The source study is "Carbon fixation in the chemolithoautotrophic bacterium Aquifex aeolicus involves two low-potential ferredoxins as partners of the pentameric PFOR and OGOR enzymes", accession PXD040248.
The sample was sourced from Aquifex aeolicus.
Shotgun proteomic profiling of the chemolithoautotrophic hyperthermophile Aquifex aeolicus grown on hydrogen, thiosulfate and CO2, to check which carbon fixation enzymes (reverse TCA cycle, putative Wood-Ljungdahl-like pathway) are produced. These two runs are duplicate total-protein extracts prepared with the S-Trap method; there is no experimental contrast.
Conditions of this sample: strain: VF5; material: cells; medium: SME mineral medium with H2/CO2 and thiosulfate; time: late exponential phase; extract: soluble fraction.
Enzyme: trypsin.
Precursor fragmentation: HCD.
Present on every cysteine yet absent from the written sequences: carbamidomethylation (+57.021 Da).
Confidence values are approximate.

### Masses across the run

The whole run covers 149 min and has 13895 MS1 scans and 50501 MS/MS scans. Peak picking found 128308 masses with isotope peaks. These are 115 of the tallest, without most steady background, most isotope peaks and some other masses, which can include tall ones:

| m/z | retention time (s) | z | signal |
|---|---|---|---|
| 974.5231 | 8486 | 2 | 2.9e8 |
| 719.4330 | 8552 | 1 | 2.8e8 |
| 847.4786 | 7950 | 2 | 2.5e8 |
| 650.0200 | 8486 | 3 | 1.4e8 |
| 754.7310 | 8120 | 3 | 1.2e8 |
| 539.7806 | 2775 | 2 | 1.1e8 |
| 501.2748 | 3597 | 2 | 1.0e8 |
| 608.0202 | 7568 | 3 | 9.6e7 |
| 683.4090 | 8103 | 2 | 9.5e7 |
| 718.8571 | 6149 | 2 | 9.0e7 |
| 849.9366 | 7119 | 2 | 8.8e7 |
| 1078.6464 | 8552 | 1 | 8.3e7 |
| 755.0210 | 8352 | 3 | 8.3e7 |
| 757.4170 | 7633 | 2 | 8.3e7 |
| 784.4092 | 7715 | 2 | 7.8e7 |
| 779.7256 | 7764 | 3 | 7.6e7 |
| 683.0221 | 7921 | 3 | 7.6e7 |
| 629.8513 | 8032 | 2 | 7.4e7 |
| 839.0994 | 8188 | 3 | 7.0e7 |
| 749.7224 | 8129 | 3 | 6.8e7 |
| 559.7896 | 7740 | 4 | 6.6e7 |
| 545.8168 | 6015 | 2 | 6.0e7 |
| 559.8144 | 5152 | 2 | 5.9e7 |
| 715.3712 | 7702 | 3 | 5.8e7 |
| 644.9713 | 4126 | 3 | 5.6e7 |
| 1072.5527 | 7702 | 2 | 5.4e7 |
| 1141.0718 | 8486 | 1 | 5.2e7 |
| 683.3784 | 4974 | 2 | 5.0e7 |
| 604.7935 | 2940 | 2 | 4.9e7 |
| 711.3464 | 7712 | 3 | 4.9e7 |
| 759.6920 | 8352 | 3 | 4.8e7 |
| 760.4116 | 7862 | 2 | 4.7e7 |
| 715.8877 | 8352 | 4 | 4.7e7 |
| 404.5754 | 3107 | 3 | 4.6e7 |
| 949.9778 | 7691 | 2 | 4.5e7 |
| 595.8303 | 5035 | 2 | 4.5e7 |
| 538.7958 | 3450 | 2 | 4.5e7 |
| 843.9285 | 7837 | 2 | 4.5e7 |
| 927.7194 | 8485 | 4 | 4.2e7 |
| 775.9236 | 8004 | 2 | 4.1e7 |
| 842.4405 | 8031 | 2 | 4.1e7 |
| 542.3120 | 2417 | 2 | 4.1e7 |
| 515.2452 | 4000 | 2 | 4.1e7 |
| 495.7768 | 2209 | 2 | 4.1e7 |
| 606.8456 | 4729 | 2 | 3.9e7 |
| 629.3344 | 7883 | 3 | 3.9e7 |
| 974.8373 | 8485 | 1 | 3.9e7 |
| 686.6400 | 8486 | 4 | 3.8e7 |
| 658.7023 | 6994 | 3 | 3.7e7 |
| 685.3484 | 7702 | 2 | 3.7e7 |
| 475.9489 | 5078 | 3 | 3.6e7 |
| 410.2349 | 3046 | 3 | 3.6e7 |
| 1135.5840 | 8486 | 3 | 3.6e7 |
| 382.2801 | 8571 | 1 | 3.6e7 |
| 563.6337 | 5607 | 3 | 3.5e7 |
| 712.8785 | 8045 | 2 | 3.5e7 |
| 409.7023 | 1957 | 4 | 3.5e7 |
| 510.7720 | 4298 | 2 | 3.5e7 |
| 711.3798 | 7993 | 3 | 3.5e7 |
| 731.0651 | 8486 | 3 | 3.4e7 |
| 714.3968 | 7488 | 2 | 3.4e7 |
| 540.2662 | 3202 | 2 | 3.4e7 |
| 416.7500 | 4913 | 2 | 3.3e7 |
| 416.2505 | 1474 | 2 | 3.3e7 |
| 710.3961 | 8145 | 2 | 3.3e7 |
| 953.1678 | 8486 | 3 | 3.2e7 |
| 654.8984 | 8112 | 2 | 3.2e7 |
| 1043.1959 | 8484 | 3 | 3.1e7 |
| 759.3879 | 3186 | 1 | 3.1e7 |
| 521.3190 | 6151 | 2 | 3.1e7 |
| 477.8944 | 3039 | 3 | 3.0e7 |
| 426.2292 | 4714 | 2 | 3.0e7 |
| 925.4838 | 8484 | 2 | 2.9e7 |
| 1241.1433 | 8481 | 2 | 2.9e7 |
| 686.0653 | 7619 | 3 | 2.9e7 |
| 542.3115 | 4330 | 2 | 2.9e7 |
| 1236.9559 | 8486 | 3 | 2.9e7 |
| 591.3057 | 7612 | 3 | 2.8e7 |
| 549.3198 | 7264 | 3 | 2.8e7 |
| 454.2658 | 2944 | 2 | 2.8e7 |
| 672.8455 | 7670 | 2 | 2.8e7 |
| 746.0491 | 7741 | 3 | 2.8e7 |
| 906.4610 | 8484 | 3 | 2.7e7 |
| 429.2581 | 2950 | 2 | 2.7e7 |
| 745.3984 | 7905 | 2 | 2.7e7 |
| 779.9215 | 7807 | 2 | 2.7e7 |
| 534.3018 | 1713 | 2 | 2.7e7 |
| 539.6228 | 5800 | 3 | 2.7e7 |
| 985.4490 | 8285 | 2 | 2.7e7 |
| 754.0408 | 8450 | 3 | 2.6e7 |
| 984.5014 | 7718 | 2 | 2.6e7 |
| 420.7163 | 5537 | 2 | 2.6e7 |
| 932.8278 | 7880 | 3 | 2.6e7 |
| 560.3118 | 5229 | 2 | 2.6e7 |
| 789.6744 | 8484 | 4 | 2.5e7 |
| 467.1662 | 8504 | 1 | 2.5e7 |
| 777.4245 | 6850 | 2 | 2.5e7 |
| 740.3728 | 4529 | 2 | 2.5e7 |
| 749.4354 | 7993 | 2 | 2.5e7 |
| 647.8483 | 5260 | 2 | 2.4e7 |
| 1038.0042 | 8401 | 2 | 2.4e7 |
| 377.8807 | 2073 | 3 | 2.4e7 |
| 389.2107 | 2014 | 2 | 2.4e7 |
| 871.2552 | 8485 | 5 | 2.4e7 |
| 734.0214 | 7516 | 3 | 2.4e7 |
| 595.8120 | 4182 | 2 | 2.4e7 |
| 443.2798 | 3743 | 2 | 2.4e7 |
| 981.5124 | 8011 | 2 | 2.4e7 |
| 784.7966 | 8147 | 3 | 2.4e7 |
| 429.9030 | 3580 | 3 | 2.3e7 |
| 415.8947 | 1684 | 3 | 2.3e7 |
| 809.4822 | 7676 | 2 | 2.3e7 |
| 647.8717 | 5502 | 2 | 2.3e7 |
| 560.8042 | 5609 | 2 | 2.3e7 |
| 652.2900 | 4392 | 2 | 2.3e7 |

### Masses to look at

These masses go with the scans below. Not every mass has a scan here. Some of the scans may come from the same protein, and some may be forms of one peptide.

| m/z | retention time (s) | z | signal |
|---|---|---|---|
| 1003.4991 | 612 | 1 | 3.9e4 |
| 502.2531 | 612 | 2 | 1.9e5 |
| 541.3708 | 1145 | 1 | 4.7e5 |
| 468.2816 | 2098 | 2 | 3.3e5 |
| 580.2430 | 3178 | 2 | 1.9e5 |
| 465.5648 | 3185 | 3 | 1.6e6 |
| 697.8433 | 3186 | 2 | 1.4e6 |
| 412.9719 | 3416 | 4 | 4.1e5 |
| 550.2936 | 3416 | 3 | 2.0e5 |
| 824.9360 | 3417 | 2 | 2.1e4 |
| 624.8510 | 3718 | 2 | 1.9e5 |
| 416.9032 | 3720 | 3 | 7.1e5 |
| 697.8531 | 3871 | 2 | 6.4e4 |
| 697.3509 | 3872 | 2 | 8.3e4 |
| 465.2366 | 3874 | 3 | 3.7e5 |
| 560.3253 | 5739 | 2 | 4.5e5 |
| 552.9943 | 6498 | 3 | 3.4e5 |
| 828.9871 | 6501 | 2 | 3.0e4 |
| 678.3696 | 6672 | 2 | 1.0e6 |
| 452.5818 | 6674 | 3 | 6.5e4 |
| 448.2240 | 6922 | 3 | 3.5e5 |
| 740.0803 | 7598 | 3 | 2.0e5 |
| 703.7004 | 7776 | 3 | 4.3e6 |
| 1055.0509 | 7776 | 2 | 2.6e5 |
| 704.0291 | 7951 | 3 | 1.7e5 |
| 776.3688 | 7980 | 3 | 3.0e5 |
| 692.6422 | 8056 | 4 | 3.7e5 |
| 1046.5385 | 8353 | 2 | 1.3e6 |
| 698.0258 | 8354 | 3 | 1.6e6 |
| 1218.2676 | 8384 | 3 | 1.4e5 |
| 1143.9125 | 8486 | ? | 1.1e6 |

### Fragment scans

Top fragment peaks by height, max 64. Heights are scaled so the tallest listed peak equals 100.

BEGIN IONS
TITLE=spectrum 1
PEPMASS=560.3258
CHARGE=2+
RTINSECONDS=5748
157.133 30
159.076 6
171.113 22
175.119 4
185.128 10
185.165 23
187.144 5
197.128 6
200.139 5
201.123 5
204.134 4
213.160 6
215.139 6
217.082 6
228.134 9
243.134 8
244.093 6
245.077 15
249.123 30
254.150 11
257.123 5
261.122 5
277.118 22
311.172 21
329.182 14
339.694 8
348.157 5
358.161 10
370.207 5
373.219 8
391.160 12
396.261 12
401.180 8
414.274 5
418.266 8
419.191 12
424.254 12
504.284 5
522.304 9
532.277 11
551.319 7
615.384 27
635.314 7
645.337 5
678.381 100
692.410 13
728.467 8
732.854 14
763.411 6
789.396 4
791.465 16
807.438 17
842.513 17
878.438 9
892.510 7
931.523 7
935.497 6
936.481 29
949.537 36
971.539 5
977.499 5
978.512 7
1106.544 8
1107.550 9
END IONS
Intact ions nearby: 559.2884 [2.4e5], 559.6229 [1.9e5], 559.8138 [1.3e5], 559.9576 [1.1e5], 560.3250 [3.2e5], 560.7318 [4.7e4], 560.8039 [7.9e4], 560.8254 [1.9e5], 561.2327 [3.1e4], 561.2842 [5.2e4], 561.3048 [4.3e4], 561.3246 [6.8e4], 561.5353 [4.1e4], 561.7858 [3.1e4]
Peak assignments: b2 171.113 | a3 200.139 | b3 228.134 | b4-H2O 311.172 | b4 329.182 | y6²⁺ 339.694 | int(PYS) 348.157 | y4 418.266 | int(PYSA) 419.191 | b5-H2O 424.254 | int(PYSAL) 532.277 | p-H2O²⁺ 551.319 | y6 678.381 | y7 791.465 | y8 892.510 | y9-H2O 931.523 | y9 949.537
Putative peptide: GLGTIPYSALK, probability 0.99
From: Hydrogenase expression/formation protein HypD (hypD, O67225)
Likely co-fragmented peptide: VIDEIEVDKFDTPR/3 at m/z 559.29, with y1 175.119 | b2 213.160 | y3 373.219 | y5 635.314 | y6 763.411 | y7 878.438 | y8 977.499 | y9 1106.544

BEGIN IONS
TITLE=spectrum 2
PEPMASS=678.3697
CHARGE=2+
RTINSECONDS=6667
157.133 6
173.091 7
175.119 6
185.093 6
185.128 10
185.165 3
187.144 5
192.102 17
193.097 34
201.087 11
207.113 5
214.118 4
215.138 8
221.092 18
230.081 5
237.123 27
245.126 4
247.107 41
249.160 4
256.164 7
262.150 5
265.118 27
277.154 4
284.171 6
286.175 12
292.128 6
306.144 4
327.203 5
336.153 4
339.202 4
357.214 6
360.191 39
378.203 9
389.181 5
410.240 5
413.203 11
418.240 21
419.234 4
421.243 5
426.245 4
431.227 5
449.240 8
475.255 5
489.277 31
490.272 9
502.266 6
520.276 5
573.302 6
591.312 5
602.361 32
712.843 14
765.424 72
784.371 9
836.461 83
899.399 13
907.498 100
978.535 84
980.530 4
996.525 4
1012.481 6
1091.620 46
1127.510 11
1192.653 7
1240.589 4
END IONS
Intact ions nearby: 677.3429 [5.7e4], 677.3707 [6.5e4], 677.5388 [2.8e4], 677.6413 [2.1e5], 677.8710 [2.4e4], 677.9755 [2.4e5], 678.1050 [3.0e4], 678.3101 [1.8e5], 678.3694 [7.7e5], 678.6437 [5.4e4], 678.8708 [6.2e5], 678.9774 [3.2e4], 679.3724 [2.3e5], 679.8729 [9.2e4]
Peak assignments: int(LA-CO) 157.133 | y1 175.119 | int(LA) 185.128 | int(TL-CO) 187.144 | int(AAA) 214.118 | int(TL) 215.138 | a2 237.123 | y2-NH3 245.126 | b2-H2O 247.107 | int(YI-CO) 249.160 | int(LAA) 256.164 | y2 262.150 | b2 265.118 | int(YI) 277.154 | int(TLA) 286.175 | int(AAY) 306.144 | int(LAAA) 327.203 | int(TLAA) 357.214 | b3-H2O 360.191 | b3 378.203 | y4 418.240 | a4 421.243 | b4-H2O 431.227 | b4 449.240 | y5 489.277 | b5-H2O 502.266 | b5 520.276 | b6-H2O 573.302 | b6 591.312 | y6 602.361 | y7 765.424 | y8 836.461 | y9 907.498 | y10 978.535 | y11 1091.620
Putative peptide: YTLAAAYIAGVSR, probability 0.99
From: Histidinol dehydrogenase (hisD, O66976)
Likely co-fragmented peptide: GYAEADPSLDIDGWDAAHK/3 at m/z 677.64, with b2 221.092 | y2 284.171 | b3 292.128 | y4 426.245 | y7 784.371 | y8 899.399 | y9 1012.481 | y10 1127.510 | y11 1240.589

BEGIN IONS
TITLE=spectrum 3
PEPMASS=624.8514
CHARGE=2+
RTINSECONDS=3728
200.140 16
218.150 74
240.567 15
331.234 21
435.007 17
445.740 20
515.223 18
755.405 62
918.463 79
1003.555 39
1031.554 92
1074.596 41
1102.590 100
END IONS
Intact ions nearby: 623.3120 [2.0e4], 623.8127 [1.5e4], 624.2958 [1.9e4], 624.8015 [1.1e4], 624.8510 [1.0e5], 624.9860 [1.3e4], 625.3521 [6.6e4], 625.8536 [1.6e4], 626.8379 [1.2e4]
Peak assignments: a2 200.140 | y2 218.150 | y3 331.234 | b6 755.405 | b7 918.463 | y8-H2O 1003.555 | b8 1031.554 | a9 1074.596 | b9 1102.590
Putative peptide: LNERLEYLAK, probability 0.90
From: Histidinol dehydrogenase (hisD, O66976)

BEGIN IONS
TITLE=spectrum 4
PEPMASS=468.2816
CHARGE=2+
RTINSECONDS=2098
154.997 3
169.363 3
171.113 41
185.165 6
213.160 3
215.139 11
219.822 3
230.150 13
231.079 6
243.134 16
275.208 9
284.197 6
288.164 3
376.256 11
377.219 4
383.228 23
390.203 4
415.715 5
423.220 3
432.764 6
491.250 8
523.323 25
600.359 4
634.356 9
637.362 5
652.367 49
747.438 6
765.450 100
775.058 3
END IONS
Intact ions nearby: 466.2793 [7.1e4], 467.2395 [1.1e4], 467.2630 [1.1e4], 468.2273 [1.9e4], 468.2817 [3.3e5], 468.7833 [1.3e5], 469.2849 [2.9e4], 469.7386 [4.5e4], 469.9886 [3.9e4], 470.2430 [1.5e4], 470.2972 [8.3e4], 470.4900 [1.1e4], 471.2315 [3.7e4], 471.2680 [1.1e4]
Peak assignments: b2 171.113 | int(VI-CO) 185.165 | int(VI) 213.160 | int(IE-CO) 215.139 | int(TK) 230.150 | int(IE) 243.134 | y2 275.208 | b3 284.197 | y3 376.256 | int(FTK) 377.219 | y6²⁺ 383.228 | int(IEF) 390.203 | y7²⁺ 432.764 | int(IEFT) 491.250 | y4 523.323 | y5-H2O 634.356 | y5 652.367 | y6-H2O 747.438 | y6 765.450
Putative peptide: AVIEFTKK, probability 0.99
From: Histidinol dehydrogenase (hisD, O66976)

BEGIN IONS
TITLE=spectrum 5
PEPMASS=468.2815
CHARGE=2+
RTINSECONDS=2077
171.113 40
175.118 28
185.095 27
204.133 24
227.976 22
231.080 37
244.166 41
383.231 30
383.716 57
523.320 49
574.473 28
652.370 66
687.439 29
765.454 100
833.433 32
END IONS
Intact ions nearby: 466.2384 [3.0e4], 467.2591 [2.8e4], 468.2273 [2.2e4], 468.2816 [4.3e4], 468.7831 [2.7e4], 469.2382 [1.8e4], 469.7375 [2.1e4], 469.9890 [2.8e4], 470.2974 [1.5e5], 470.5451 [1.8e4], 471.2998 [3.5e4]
Same precursor as scan 4 and at about the same time. Recurring here: that scan's b2, y5, y6 and y6²⁺.
Peak assignments: b2 171.113 | y6²⁺ 383.231 | y5 652.370 | y6 765.454
Putative peptide: AVIEFTKK, probability 0.90
From: Histidinol dehydrogenase (hisD, O66976)

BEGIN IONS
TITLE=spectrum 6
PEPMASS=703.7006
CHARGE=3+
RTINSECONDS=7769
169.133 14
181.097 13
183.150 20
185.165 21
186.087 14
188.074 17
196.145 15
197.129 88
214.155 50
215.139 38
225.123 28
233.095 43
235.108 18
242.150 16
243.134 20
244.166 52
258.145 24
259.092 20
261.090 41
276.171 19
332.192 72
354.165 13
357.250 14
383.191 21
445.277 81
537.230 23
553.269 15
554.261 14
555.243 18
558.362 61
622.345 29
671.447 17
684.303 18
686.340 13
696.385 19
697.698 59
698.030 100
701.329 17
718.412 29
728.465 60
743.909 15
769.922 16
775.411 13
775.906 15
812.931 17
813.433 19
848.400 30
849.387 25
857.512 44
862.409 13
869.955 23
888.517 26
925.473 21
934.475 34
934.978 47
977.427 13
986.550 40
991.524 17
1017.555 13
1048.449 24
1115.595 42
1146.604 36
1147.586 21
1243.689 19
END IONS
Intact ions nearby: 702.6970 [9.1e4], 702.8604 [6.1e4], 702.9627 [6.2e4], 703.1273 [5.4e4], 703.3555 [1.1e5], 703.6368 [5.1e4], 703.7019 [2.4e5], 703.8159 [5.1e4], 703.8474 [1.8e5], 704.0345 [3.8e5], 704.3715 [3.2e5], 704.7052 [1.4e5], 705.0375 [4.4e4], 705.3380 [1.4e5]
Peak assignments: int(GQ) 186.087 | a2 214.155 | int(LE-CO) 215.139 | b2-NH3 225.123 | int(SF) 235.108 | b2 242.150 | int(LE) 243.134 | y2-NH3 258.145 | int(EE) 259.092 | int(FK) 276.171 | y3 332.192 | b3-NH3 354.165 | y4 445.277 | b9-H2O²⁺ 553.269 | b5-H2O 554.261 | b5-NH3 555.243 | y5 558.362 | y11²⁺ 622.345 | y6 671.447 | p-H2O³⁺ 697.698 | p-NH3³⁺ 698.030 | b6-H2O 701.329 | y7 728.465 | y14²⁺ 812.931 | y14²⁺+i 813.433 | b7-H2O 848.400 | y8 857.512 | y15²⁺ 869.955 | y16-H2O²⁺ 925.473 | y16²⁺ 934.475 | y16²⁺+i 934.978 | y9 986.550 | y10 1115.595 | y11 1243.689
Putative peptide: QLENSFFKEEEGIILGQK, probability 0.99
From: Histidinol dehydrogenase (hisD, O66976)

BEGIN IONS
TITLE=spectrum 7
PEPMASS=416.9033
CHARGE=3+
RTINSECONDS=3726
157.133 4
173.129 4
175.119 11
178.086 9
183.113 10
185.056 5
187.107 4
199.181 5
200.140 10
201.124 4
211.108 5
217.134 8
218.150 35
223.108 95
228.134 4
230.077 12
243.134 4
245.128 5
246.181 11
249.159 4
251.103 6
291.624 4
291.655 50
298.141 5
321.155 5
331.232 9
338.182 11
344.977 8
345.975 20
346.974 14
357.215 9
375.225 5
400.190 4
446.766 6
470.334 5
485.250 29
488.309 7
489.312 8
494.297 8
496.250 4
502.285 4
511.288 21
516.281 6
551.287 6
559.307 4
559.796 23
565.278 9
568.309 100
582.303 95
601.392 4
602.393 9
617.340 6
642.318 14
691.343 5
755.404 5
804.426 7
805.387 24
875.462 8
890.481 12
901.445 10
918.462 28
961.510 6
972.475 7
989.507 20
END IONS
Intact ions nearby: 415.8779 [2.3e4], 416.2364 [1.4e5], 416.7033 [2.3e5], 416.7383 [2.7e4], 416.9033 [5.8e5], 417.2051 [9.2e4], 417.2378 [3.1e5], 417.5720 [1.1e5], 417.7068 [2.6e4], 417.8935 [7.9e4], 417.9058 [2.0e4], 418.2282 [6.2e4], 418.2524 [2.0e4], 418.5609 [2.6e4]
Same neutral mass as scan 3, in a different charge state and at about the same time. The peaks in common include that scan's b6, b7, y2 and y3.
Peak assignments: a2 200.140 | y2-NH3 201.124 | b2-NH3 211.108 | y2 218.150 | b2 228.134 | y3 331.232 | y7²⁺ 446.766 | y4 494.297 | b4-NH3 496.250 | y8-H2O²⁺ 502.285 | y8²⁺ 511.288 | b8²⁺ 516.281 | y9-H2O²⁺ 559.307 | y9-NH3²⁺ 559.796 | y9²⁺ 568.309 | b6 755.404 | b7-NH3 901.445 | b7 918.462
Putative peptide: LNERLEYLAK, probability 0.99
From: Histidinol dehydrogenase (hisD, O66976)

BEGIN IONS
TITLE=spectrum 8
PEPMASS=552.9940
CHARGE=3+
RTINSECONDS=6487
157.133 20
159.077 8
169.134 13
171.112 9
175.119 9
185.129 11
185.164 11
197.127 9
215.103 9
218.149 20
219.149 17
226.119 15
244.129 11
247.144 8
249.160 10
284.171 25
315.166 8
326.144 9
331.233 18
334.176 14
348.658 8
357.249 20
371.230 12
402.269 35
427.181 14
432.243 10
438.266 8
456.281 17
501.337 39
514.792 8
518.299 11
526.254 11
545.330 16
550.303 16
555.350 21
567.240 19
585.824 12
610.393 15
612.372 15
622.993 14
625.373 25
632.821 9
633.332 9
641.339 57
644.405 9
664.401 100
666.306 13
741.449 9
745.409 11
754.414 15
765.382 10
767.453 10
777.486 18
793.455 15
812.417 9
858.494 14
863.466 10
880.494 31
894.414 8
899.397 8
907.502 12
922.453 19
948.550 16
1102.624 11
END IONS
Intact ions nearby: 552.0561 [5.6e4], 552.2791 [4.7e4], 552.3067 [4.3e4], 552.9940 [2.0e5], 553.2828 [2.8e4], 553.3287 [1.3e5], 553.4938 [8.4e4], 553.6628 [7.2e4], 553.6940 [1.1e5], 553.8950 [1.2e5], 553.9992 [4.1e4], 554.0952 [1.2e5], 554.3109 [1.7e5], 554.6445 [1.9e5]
Peak assignments: b2 215.103 | y2 218.149 | int(GPGN) 326.144 | y3 331.233 | int(YVA) 334.176 | y4 402.269 | b4-H2O 438.266 | b4 456.281 | y5 501.337 | y10-NH3²⁺ 514.792 | b5 555.350 | b6 612.372 | y6 664.401 | y7 777.486 | b9-NH3 863.466 | b9 880.494 | y9 948.550 | y11 1102.624
Putative peptide: VDKIVGPGNIYVALAK, probability 0.99
From: Histidinol dehydrogenase (hisD, O66976)

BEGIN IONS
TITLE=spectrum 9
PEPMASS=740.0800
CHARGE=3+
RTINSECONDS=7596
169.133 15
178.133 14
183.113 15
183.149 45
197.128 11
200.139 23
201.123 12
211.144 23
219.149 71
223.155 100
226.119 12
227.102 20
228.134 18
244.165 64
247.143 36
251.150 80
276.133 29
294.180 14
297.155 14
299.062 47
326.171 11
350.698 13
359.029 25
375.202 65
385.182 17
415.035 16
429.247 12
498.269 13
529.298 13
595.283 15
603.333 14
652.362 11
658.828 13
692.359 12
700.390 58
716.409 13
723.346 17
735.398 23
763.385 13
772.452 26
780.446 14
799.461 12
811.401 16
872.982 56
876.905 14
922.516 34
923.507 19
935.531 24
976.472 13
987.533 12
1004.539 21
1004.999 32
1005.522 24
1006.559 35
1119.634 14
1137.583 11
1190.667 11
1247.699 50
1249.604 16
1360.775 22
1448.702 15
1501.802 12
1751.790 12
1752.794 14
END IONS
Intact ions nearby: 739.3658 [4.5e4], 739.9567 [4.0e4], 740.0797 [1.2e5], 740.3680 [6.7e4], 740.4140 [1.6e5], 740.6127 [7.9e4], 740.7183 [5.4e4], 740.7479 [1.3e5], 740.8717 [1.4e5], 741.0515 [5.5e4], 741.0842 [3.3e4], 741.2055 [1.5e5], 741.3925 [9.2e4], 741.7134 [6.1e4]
Peak assignments: a2 219.149 | y2 244.165 | b2 247.143 | b3 375.202 | y14²⁺ 716.409 | y7 772.452 | y15²⁺ 780.446 | y18²⁺ 872.982 | y19²⁺ 922.516 | y8 935.531 | y9 1006.559 | y10 1119.634 | y11 1190.667 | y12 1247.699 | y13 1360.775
Putative peptide: VFQVGGAQAIGALAYGTEKIPK, probability 0.99
From: Histidinol dehydrogenase (hisD, O66976)

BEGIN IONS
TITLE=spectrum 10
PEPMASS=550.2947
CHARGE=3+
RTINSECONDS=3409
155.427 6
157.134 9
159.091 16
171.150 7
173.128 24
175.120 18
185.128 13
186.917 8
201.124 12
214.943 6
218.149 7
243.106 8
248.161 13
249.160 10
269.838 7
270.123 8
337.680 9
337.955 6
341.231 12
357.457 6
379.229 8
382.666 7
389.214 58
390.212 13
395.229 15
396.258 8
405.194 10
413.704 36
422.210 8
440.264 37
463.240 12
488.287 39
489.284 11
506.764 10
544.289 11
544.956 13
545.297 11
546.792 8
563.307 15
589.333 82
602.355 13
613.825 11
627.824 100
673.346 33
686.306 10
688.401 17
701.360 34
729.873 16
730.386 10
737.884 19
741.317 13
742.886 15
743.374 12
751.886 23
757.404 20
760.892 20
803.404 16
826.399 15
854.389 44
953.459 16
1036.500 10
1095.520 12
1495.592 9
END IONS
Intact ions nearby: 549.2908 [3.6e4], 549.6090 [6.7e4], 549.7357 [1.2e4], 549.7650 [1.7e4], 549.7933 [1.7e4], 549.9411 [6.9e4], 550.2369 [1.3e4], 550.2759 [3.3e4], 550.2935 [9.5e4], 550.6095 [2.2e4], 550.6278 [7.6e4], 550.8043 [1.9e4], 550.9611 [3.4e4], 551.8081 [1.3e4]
Peak assignments: y2 248.161 | y3 395.229 | b9²⁺ 506.764 | p-H2O³⁺ 544.289 | b10²⁺ 563.307 | b11²⁺ 627.824 | b6 686.306 | b12²⁺ 701.360 | b13-H2O²⁺ 742.886 | b13-NH3²⁺ 743.374 | b13²⁺ 751.886
Putative peptide: VREEGDRAVIEFTK, probability 0.90
From: Histidinol dehydrogenase (hisD, O66976)

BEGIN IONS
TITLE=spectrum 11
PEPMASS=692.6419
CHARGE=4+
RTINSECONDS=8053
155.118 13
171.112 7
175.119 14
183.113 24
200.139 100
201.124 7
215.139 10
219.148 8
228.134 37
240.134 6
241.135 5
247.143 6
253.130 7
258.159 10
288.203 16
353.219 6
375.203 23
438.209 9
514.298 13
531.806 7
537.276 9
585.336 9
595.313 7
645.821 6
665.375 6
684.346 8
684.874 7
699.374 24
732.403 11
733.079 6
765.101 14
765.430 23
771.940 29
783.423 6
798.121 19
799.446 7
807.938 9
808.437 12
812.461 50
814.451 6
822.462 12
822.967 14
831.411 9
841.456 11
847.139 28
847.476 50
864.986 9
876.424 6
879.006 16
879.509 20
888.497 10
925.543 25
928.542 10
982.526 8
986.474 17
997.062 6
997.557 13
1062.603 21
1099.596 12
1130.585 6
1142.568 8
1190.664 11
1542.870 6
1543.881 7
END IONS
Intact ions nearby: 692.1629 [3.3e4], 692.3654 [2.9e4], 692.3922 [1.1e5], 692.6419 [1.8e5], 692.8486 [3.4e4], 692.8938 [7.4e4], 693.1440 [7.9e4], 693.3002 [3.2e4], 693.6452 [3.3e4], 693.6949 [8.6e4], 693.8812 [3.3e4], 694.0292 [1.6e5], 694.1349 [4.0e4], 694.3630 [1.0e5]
Peak assignments: y1 175.119 | a2 200.139 | int(IT) 215.139 | int(FV-CO) 219.148 | b2 228.134 | int(PAA) 240.134 | int(FV) 247.143 | y2 288.203 | int(PAAI) 353.219 | b3 375.203 | int(VSNH) 438.209 | y4 514.298 | y9²⁺ 531.806 | y5 585.336 | y6 699.374 | b14²⁺ 732.403 | y21³⁺ 765.101 | y21³⁺+i 765.430 | y14²⁺ 771.940 | y22³⁺ 798.121 | y7 812.461 | y15²⁺ 822.462 | y15²⁺+i 822.967 | y23³⁺ 847.139 | y23³⁺+i 847.476 | y16²⁺ 879.006 | y16²⁺+i 879.509 | y8 925.543 | y17²⁺ 928.542 | y18²⁺ 997.062 | y18²⁺+i 997.557 | y9 1062.603 | y10 1190.664 | y14 1542.870 | y14+i 1543.881
Putative peptide: NLFVVSNHVITPAAIQHILNAPEIR via the M+1 peak, probability 0.99
From: Hydrogenase expression/formation protein HypD (hypD, O67225)

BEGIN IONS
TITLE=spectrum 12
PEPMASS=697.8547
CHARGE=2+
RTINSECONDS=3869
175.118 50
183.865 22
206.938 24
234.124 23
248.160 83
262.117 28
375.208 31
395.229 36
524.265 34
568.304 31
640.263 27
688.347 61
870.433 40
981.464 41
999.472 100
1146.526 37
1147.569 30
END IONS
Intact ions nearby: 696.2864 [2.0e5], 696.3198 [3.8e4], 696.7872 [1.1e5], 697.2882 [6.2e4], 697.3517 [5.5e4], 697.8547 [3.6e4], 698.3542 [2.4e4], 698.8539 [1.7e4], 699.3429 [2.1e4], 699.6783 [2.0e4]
Peak assignments: y2 248.160 | y3 395.229 | y4 524.265 | y10²⁺ 568.304 | b6-H2O 640.263 | p-H2O²⁺ 688.347 | b8 870.433 | b9-H2O 981.464 | b9 999.472 | b10 1146.526
Putative peptide: EEGDRAVIEFTK via the M+1 peak, probability 0.80
From: Histidinol dehydrogenase (hisD, O66976), if the peptide is right

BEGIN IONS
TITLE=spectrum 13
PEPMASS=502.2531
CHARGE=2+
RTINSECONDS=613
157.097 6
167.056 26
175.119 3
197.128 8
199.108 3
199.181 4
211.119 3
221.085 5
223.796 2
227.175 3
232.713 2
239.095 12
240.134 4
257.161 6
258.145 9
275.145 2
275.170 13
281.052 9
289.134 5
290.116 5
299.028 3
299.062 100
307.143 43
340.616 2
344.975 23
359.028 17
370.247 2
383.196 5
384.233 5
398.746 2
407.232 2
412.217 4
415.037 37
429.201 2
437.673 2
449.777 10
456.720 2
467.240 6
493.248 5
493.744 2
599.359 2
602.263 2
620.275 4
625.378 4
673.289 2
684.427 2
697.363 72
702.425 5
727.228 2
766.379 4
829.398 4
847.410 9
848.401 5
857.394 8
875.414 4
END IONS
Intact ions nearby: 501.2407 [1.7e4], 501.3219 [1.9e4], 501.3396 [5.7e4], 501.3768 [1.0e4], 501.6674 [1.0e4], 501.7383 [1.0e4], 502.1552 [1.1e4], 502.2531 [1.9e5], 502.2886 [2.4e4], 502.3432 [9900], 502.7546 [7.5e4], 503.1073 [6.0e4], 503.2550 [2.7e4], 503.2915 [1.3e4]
Peak assignments: b2 157.097 | y2-H2O 289.134 | y2-NH3 290.116 | y2 307.143 | b4 384.233 | b8²⁺ 429.201 | p-H2O²⁺ 493.248 | p-NH3²⁺ 493.744 | y5-H2O 602.263 | y5 620.275 | b7 697.363 | y7-H2O 829.398 | y7 847.410 | b8 857.394
Putative peptide: GVARPTDCK, probability 0.95
From: Hydrogenase expression/formation protein HypD (hypD, O67225)

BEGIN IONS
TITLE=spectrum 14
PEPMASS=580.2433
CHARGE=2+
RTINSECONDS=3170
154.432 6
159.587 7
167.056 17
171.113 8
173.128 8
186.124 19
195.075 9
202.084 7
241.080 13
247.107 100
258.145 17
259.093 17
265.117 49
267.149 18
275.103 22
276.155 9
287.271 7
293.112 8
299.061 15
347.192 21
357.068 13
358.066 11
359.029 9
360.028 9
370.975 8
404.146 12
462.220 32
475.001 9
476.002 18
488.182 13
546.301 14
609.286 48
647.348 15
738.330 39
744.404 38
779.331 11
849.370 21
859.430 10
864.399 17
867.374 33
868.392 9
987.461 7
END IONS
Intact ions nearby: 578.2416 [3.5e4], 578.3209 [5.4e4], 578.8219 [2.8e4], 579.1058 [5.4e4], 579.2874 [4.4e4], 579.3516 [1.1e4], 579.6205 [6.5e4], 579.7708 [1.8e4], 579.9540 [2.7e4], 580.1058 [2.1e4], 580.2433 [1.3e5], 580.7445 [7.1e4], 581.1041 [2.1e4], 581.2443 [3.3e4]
Peak assignments: int(EE-H2O) 241.080 | y2-H2O 258.145 | int(EE) 259.093 | a2 265.117 | b2-H2O 275.103 | y2 276.155 | b2 293.112 | y3 347.192 | b3-H2O 404.146 | y4 462.220 | y5 609.286 | y6 738.330 | y7 867.374
Putative peptide: EYEEFDAEK, probability 0.99
From: Hydrogenase expression/formation protein HypD (hypD, O67225)
Likely co-fragmented peptide: NVKYPM(+15.99)GADPTGQVSR/3 at m/z 579.29, with y5 546.301 | y6 647.348 | y7 744.404 | y8 859.430

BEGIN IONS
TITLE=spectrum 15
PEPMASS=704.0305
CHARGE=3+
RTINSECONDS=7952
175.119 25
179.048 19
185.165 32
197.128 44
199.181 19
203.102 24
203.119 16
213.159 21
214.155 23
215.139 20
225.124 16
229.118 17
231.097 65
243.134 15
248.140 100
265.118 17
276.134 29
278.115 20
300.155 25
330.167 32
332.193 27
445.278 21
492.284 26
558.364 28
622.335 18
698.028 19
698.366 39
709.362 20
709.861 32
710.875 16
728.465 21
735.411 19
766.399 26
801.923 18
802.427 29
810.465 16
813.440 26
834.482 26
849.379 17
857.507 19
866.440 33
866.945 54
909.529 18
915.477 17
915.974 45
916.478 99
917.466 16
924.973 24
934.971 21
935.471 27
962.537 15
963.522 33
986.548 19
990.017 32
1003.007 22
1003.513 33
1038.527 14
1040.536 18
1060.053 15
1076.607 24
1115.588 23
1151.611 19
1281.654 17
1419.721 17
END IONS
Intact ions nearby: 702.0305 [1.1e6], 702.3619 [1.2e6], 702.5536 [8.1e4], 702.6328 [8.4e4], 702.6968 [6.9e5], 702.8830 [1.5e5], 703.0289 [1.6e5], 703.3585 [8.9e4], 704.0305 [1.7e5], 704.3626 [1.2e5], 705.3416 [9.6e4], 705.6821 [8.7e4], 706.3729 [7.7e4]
Against scan 6, the neutral mass is about 0.99 Da heavier. Shared peaks include that scan's y3, y4, y5, y7, y8, y9 and y10. Shifted by that mass: that scan's b2 to 243.134.
Peak assignments: a2 215.139 | b2-H2O 225.124 | b2 243.134 | y3 332.193 | y4 445.278 | y5 558.364 | p-H2O³⁺ 698.028 | p-H2O³⁺+i 698.366 | y7 728.465 | b7-H2O 849.379 | y8 857.507 | y9 986.548 | y10 1115.588
Putative peptide: Q(+0.98)LENSFFKEEEGIILGQK, probability 0.60 or QLEN(+0.98)SFFKEEEGIILGQK, probability 0.20
From: Histidinol dehydrogenase (hisD, O66976)

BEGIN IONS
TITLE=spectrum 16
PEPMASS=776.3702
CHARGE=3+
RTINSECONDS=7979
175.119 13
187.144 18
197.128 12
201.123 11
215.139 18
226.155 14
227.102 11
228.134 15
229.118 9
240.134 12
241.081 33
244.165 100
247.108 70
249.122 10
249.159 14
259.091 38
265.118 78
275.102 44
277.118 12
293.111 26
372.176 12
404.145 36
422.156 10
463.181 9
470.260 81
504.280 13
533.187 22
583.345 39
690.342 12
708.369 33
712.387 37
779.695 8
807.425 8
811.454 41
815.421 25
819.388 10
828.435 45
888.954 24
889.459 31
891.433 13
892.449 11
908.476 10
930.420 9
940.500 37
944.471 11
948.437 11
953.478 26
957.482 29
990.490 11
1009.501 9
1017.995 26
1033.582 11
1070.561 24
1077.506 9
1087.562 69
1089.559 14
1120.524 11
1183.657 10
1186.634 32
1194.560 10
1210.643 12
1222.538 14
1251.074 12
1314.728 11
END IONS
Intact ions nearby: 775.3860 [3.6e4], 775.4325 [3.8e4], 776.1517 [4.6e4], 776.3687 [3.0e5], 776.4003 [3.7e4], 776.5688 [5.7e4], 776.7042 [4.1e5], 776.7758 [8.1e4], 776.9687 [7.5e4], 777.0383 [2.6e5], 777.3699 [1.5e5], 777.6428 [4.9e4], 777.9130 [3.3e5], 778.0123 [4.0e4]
Peak assignments: int(EV-CO) 201.123 | y2-H2O 226.155 | int(PE) 227.102 | int(EV) 229.118 | int(EE-H2O) 241.081 | y2 244.165 | int(EF-CO) 249.122 | int(EE) 259.091 | a2 265.118 | b2-H2O 275.102 | int(EF) 277.118 | b2 293.111 | b3-H2O 404.145 | b3 422.156 | int(EFDA) 463.181 | y4 470.260 | int(EKVF) 504.280 | b4-H2O 533.187 | y5 583.345 | y6 712.387 | y7 811.454 | y14²⁺ 815.421 | y15²⁺ 888.954 | y15²⁺+i 889.459 | y8 940.500 | y16-H2O²⁺ 944.471 | y16²⁺ 953.478 | y17²⁺ 1017.995 | y9 1087.562 | y10 1186.634 | y11 1314.728
Putative peptide: EYEEFDAEKVFEVELPEPK, probability 0.99
From: Hydrogenase expression/formation protein HypD (hypD, O67225)

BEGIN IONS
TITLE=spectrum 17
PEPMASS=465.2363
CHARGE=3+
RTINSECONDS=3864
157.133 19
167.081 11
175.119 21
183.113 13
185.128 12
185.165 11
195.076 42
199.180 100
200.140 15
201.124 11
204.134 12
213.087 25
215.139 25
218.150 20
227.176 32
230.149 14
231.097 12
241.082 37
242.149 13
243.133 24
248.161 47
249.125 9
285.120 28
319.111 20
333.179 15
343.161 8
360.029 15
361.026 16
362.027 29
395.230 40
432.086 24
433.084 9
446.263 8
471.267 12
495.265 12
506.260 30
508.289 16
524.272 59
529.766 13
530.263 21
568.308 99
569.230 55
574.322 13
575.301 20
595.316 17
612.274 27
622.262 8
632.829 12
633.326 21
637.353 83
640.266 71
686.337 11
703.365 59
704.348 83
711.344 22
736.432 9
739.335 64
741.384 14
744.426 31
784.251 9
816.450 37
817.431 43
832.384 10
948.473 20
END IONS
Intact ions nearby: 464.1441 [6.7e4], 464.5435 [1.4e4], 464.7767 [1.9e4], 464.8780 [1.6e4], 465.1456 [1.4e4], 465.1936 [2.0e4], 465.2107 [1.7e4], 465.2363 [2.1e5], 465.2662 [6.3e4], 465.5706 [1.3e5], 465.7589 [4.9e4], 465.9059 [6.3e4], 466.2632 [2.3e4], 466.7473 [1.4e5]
Peak assignments: y2-H2O 230.149 | a2 231.097 | b2-H2O 241.082 | y2 248.161 | b5-H2O²⁺ 285.120 | y3 395.230 | y4-H2O 506.260 | y4 524.272 | y10²⁺ 568.308 | b5-H2O 569.230 | y11²⁺ 632.829 | y5 637.353 | b6-H2O 640.266 | y6 736.432 | b7-H2O 739.335
Putative peptide: EEGDRAVIEFTK, probability 0.99
From: Histidinol dehydrogenase (hisD, O66976)

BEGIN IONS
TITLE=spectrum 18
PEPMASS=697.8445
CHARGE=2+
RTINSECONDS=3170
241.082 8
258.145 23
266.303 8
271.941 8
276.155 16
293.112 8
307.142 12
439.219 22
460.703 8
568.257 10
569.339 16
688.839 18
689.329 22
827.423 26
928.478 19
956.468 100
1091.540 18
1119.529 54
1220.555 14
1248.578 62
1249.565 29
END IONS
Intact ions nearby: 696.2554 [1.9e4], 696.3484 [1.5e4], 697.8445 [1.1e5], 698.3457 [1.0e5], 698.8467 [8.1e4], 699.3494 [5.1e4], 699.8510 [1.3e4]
Peak assignments: y2-H2O 258.145 | y2 276.155 | int(EY) 293.112 | y3 439.219 | y4 568.257 | b5 569.339 | p-H2O²⁺ 688.839 | p-NH3²⁺ 689.329 | b7 827.423 | b8 956.468 | a9 1091.540 | b9 1119.529 | y10-H2O 1220.555 | b10 1248.578
Putative peptide: RGEILEEEYEK, probability 0.99
From: Histidinol dehydrogenase (hisD, O66976)

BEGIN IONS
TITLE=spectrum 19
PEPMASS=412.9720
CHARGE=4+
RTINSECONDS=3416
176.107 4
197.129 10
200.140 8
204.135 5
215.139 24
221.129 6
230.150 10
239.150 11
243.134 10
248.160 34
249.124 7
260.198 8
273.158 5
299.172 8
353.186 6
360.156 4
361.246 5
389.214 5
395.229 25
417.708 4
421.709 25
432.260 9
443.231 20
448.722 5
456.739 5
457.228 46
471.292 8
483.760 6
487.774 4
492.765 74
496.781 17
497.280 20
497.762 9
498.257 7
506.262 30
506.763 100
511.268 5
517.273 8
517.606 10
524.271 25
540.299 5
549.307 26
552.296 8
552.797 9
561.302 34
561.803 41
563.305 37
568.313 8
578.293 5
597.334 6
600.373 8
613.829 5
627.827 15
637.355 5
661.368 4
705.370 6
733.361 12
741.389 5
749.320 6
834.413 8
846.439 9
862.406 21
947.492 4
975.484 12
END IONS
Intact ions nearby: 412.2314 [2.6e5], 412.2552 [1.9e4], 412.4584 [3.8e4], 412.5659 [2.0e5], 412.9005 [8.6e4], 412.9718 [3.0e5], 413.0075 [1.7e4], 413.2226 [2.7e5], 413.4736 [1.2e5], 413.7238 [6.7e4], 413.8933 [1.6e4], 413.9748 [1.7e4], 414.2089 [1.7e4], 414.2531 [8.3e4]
Same neutral mass as scan 10, in a different charge state and at about the same time. Shared peaks include scan 10's b9²⁺, b10²⁺, b11²⁺, y2 and y3.
Peak assignments: int(IE-CO) 215.139 | y2-H2O 230.150 | b2-NH3 239.150 | int(IE) 243.134 | y2 248.160 | b4-NH3²⁺ 249.124 | y3 395.229 | b7²⁺ 421.709 | b8²⁺ 457.228 | b9-H2O²⁺ 497.762 | y4-H2O 506.262 | b9²⁺ 506.763 | y13³⁺ 517.273 | y13³⁺+i 517.606 | y4 524.271 | b10²⁺ 563.305 | y10²⁺ 568.313 | b11²⁺ 627.827 | y5 637.355
Putative peptide: VREEGDRAVIEFTK, probability 0.99
From: Histidinol dehydrogenase (hisD, O66976)

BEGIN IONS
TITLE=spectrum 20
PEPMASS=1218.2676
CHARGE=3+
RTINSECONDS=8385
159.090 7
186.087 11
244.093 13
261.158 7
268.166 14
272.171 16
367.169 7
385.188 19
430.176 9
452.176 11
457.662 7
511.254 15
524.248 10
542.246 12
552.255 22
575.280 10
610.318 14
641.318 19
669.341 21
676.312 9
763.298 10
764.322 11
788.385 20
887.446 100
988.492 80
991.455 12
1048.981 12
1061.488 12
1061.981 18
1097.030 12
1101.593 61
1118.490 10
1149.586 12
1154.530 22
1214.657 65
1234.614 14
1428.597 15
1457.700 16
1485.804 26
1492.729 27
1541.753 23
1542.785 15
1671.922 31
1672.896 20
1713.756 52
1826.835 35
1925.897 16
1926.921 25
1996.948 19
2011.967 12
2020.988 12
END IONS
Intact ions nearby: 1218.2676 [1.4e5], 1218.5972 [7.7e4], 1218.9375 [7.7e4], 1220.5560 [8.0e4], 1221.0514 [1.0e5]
Peak assignments: immonium W 159.090 | b2 186.087 | y2 261.158 | int(PTW) 385.188 | b5-H2O 552.255 | b6 669.341 | y8 887.446 | y9 988.492 | y10 1101.593 | b22-NH3²⁺ 1154.530 | y11 1214.657 | y14 1485.804 | y29²⁺ 1541.753
Putative peptide: ANPTWVAADM(+15.99)LSQAEHDELAASILLTPSEELANK via the M+1 peak, probability 0.90
From: Histidinol dehydrogenase (hisD, O66976)

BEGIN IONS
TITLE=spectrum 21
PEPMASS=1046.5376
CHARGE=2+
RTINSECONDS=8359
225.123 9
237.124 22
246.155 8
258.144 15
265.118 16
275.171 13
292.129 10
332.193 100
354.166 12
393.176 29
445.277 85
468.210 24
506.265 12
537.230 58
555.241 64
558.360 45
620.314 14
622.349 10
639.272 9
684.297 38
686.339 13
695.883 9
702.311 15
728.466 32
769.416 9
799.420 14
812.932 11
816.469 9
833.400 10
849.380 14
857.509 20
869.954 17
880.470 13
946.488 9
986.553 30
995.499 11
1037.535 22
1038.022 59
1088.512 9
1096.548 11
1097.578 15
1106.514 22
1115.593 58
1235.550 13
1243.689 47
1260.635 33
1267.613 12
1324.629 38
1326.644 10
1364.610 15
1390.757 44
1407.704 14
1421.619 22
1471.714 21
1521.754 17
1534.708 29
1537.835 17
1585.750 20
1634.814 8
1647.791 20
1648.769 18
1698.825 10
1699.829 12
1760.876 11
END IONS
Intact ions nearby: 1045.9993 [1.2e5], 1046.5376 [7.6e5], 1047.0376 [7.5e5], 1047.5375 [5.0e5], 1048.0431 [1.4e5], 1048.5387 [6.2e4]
Against scan 6, this peptide measures about 17.02 Da lighter. Recurring here: that scan's y7, y8, y9, y10, y11, y11²⁺, y14²⁺ and y15²⁺. Shifted by that mass: scan 6's b2 to 225.123.
Peak assignments: b2 225.123 | y2-NH3 258.144 | y2 275.171 | y3 332.193 | b3 354.166 | y4 445.277 | b4 468.210 | b5-H2O 537.230 | b5 555.241 | y5 558.360 | y11²⁺ 622.349 | b6-H2O 684.297 | y12²⁺ 695.883 | b6 702.311 | y7 728.466 | y13²⁺ 769.416 | y14²⁺ 812.932 | b7 849.380 | y8 857.509 | y15²⁺ 869.954 | y9 986.553 | p-H2O²⁺ 1037.535 | p-NH3²⁺ 1038.022 | b9-H2O 1088.512 | y10-H2O 1097.578 | b9 1106.514 | y10 1115.593 | b10 1235.550 | y11 1243.689 | b11 1364.610 | y12 1390.757 | b12 1421.619 | b13 1534.708 | y13 1537.835 | b14 1647.791 | b15 1760.876
Putative peptide: (-17.03)-QLENSFFKEEEGIILGQK, probability 0.99
From: Histidinol dehydrogenase (hisD, O66976)
Likely co-fragmented peptide: TYQLNFGGNTDFLNM(+15.99)LAR/2 at m/z 1046.00, with y2 246.155 | b2 265.118 | b3 393.176 | y5 620.314 | y7 880.470 | y8 995.499 | y9 1096.548 | y11 1267.613 | y12 1324.629 | y14 1585.750 | y15 1698.825

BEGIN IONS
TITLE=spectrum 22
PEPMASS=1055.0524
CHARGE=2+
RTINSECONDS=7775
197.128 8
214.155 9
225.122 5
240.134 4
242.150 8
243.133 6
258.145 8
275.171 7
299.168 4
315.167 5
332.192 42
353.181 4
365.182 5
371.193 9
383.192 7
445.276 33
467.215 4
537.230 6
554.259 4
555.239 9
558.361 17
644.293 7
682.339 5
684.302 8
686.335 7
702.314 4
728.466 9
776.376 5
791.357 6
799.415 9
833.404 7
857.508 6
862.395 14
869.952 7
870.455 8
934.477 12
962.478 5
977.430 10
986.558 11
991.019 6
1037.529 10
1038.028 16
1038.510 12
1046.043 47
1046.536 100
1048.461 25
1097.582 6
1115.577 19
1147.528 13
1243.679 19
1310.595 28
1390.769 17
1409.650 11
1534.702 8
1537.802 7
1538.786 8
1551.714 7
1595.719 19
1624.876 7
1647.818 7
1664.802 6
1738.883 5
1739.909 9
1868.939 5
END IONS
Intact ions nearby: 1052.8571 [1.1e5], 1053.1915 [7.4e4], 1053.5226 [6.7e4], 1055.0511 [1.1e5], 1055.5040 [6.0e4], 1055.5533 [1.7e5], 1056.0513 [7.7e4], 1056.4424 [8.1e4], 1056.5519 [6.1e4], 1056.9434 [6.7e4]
The same neutral mass as scan 6, in a different charge state and at about the same time. Shared peaks include that scan's y5, y7, y8, y9, y10, y11, y15²⁺ and y16²⁺.
Peak assignments: a2 214.155 | b2-NH3 225.122 | b2 242.150 | int(LE) 243.133 | y2-NH3 258.145 | y2 275.171 | y3-NH3 315.167 | y3 332.192 | b3-H2O 353.181 | b3 371.193 | y4 445.276 | b5-H2O 554.259 | b5-NH3 555.239 | y5 558.361 | b6-NH3 702.314 | y7 728.466 | b13²⁺ 776.376 | y8 857.508 | y15²⁺ 869.952 | y15²⁺+i 870.455 | y16²⁺ 934.477 | y9 986.558 | y17²⁺ 991.019 | p-H2O²⁺ 1046.043 | p-NH3²⁺ 1046.536 | y10-H2O 1097.582 | y10 1115.577 | y11 1243.679 | y12 1390.769 | b13-NH3 1534.702 | y13 1537.802 | b13 1551.714 | y14 1624.876 | b14 1664.802 | y15 1738.883
Putative peptide: QLENSFFKEEEGIILGQK, probability 0.90
From: Histidinol dehydrogenase (hisD, O66976)

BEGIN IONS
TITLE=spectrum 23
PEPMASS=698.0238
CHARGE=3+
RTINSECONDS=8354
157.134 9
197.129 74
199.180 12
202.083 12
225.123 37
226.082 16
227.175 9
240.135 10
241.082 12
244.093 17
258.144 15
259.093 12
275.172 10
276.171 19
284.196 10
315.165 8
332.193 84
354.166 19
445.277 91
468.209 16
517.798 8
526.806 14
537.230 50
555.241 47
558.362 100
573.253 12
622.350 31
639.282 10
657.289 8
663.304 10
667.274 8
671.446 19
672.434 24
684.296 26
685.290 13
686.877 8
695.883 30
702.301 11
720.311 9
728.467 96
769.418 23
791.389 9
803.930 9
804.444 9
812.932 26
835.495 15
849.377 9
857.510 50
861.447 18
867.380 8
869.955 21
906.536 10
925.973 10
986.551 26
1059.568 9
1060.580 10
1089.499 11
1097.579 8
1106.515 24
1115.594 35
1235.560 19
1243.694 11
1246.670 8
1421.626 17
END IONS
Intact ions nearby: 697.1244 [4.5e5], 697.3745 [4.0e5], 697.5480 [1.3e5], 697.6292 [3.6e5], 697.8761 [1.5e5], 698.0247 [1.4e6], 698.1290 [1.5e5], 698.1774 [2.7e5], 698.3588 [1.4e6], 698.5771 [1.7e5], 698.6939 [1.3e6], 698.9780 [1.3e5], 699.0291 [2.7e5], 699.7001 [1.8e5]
Same neutral mass as scan 21, at another charge and at about the same time. Shared peaks include scan 21's y9, y10, y11, y11²⁺, y12²⁺, y13²⁺, y14²⁺ and y15²⁺.
Peak assignments: a2 197.129 | int(II-CO) 199.180 | int(NS) 202.083 | b2 225.123 | int(EN-H2O) 226.082 | int(II) 227.175 | int(EE-H2O) 241.082 | int(EN) 244.093 | y2-NH3 258.144 | int(EE) 259.093 | y2 275.172 | int(FK) 276.171 | int(GII) 284.196 | y3-NH3 315.165 | y3 332.193 | b3 354.166 | y4 445.277 | b4 468.209 | b5-H2O 537.230 | b5 555.241 | y5 558.362 | y11²⁺ 622.350 | y6 671.446 | b6-H2O 684.296 | y12-H2O²⁺ 686.877 | y12²⁺ 695.883 | y7 728.467 | y13²⁺ 769.418 | y14-H2O²⁺ 803.930 | y14²⁺ 812.932 | b7 849.377 | y8 857.510 | y15-NH3²⁺ 861.447 | y15²⁺ 869.955 | y9 986.551 | b9-NH3 1089.499 | y10-H2O 1097.579 | b9 1106.515 | y10 1115.594 | b10 1235.560 | y11 1243.694 | b12 1421.626
Putative peptide: (-17.03)-QLENSFFKEEEGIILGQK, probability 0.99
From: Histidinol dehydrogenase (hisD, O66976)

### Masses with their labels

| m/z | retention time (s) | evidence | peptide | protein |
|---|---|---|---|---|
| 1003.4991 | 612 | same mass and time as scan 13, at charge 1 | GVARPTDCK | hypD |
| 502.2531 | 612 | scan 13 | GVARPTDCK | hypD |
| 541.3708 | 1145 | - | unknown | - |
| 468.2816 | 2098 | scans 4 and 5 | AVIEFTKK | hisD |
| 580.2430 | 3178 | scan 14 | EYEEFDAEK | hypD |
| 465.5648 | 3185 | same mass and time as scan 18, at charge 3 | RGEILEEEYEK | hisD |
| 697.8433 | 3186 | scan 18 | RGEILEEEYEK | hisD |
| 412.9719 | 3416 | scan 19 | VREEGDRAVIEFTK | hisD |
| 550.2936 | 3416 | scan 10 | VREEGDRAVIEFTK | hisD |
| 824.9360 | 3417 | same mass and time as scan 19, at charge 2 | VREEGDRAVIEFTK | hisD |
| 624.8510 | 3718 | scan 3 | LNERLEYLAK | hisD |
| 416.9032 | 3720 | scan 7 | LNERLEYLAK | hisD |
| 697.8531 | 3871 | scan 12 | EEGDRAVIEFTK via the M+1 peak (uncertain) | hisD, if the peptide is right |
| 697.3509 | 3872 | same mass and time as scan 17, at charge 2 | EEGDRAVIEFTK | hisD |
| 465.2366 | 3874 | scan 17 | EEGDRAVIEFTK | hisD |
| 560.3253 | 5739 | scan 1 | GLGTIPYSALK | hypD |
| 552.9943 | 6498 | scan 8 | VDKIVGPGNIYVALAK | hisD |
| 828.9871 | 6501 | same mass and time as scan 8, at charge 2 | VDKIVGPGNIYVALAK | hisD |
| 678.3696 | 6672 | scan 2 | YTLAAAYIAGVSR | hisD |
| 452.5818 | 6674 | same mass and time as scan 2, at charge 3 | YTLAAAYIAGVSR | hisD |
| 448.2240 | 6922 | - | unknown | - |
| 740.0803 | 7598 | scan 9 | VFQVGGAQAIGALAYGTEKIPK | hisD |
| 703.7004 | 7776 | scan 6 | QLENSFFKEEEGIILGQK | hisD |
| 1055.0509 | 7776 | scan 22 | QLENSFFKEEEGIILGQK | hisD |
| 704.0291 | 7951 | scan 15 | Q(+0.98)LENSFFKEEEGIILGQK (site uncertain) | hisD |
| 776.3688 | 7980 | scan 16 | EYEEFDAEKVFEVELPEPK | hypD |
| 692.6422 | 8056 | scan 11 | NLFVVSNHVITPAAIQHILNAPEIR via the M+1 peak | hypD |
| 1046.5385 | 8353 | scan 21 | (-17.03)-QLENSFFKEEEGIILGQK | hisD |
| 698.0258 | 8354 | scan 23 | (-17.03)-QLENSFFKEEEGIILGQK | hisD |
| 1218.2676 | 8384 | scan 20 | ANPTWVAADM(+15.99)LSQAEHDELAASILLTPSEELANK via the M+1 peak | hisD |
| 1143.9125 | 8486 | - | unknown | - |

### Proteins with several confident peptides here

- Scans 1, 11, 13, 14 and 16: 5 peptides of Hydrogenase expression/formation protein HypD (hypD, O67225). These scans cover residues 170-194, 292-302, 306-324 and 337-345 of its 380 residues.
- Scans 2, 3, 4, 5, 6, 7, 8, 9, 10, 15, 17, 18, 19, 20, 21, 22 and 23: 10 peptides of Histidinol dehydrogenase (hisD, O66976). These scans cover residues 13-33, 42-56, 103-120, 167-217 and 243-276 of its 426 residues. Scan 12 may belong here too.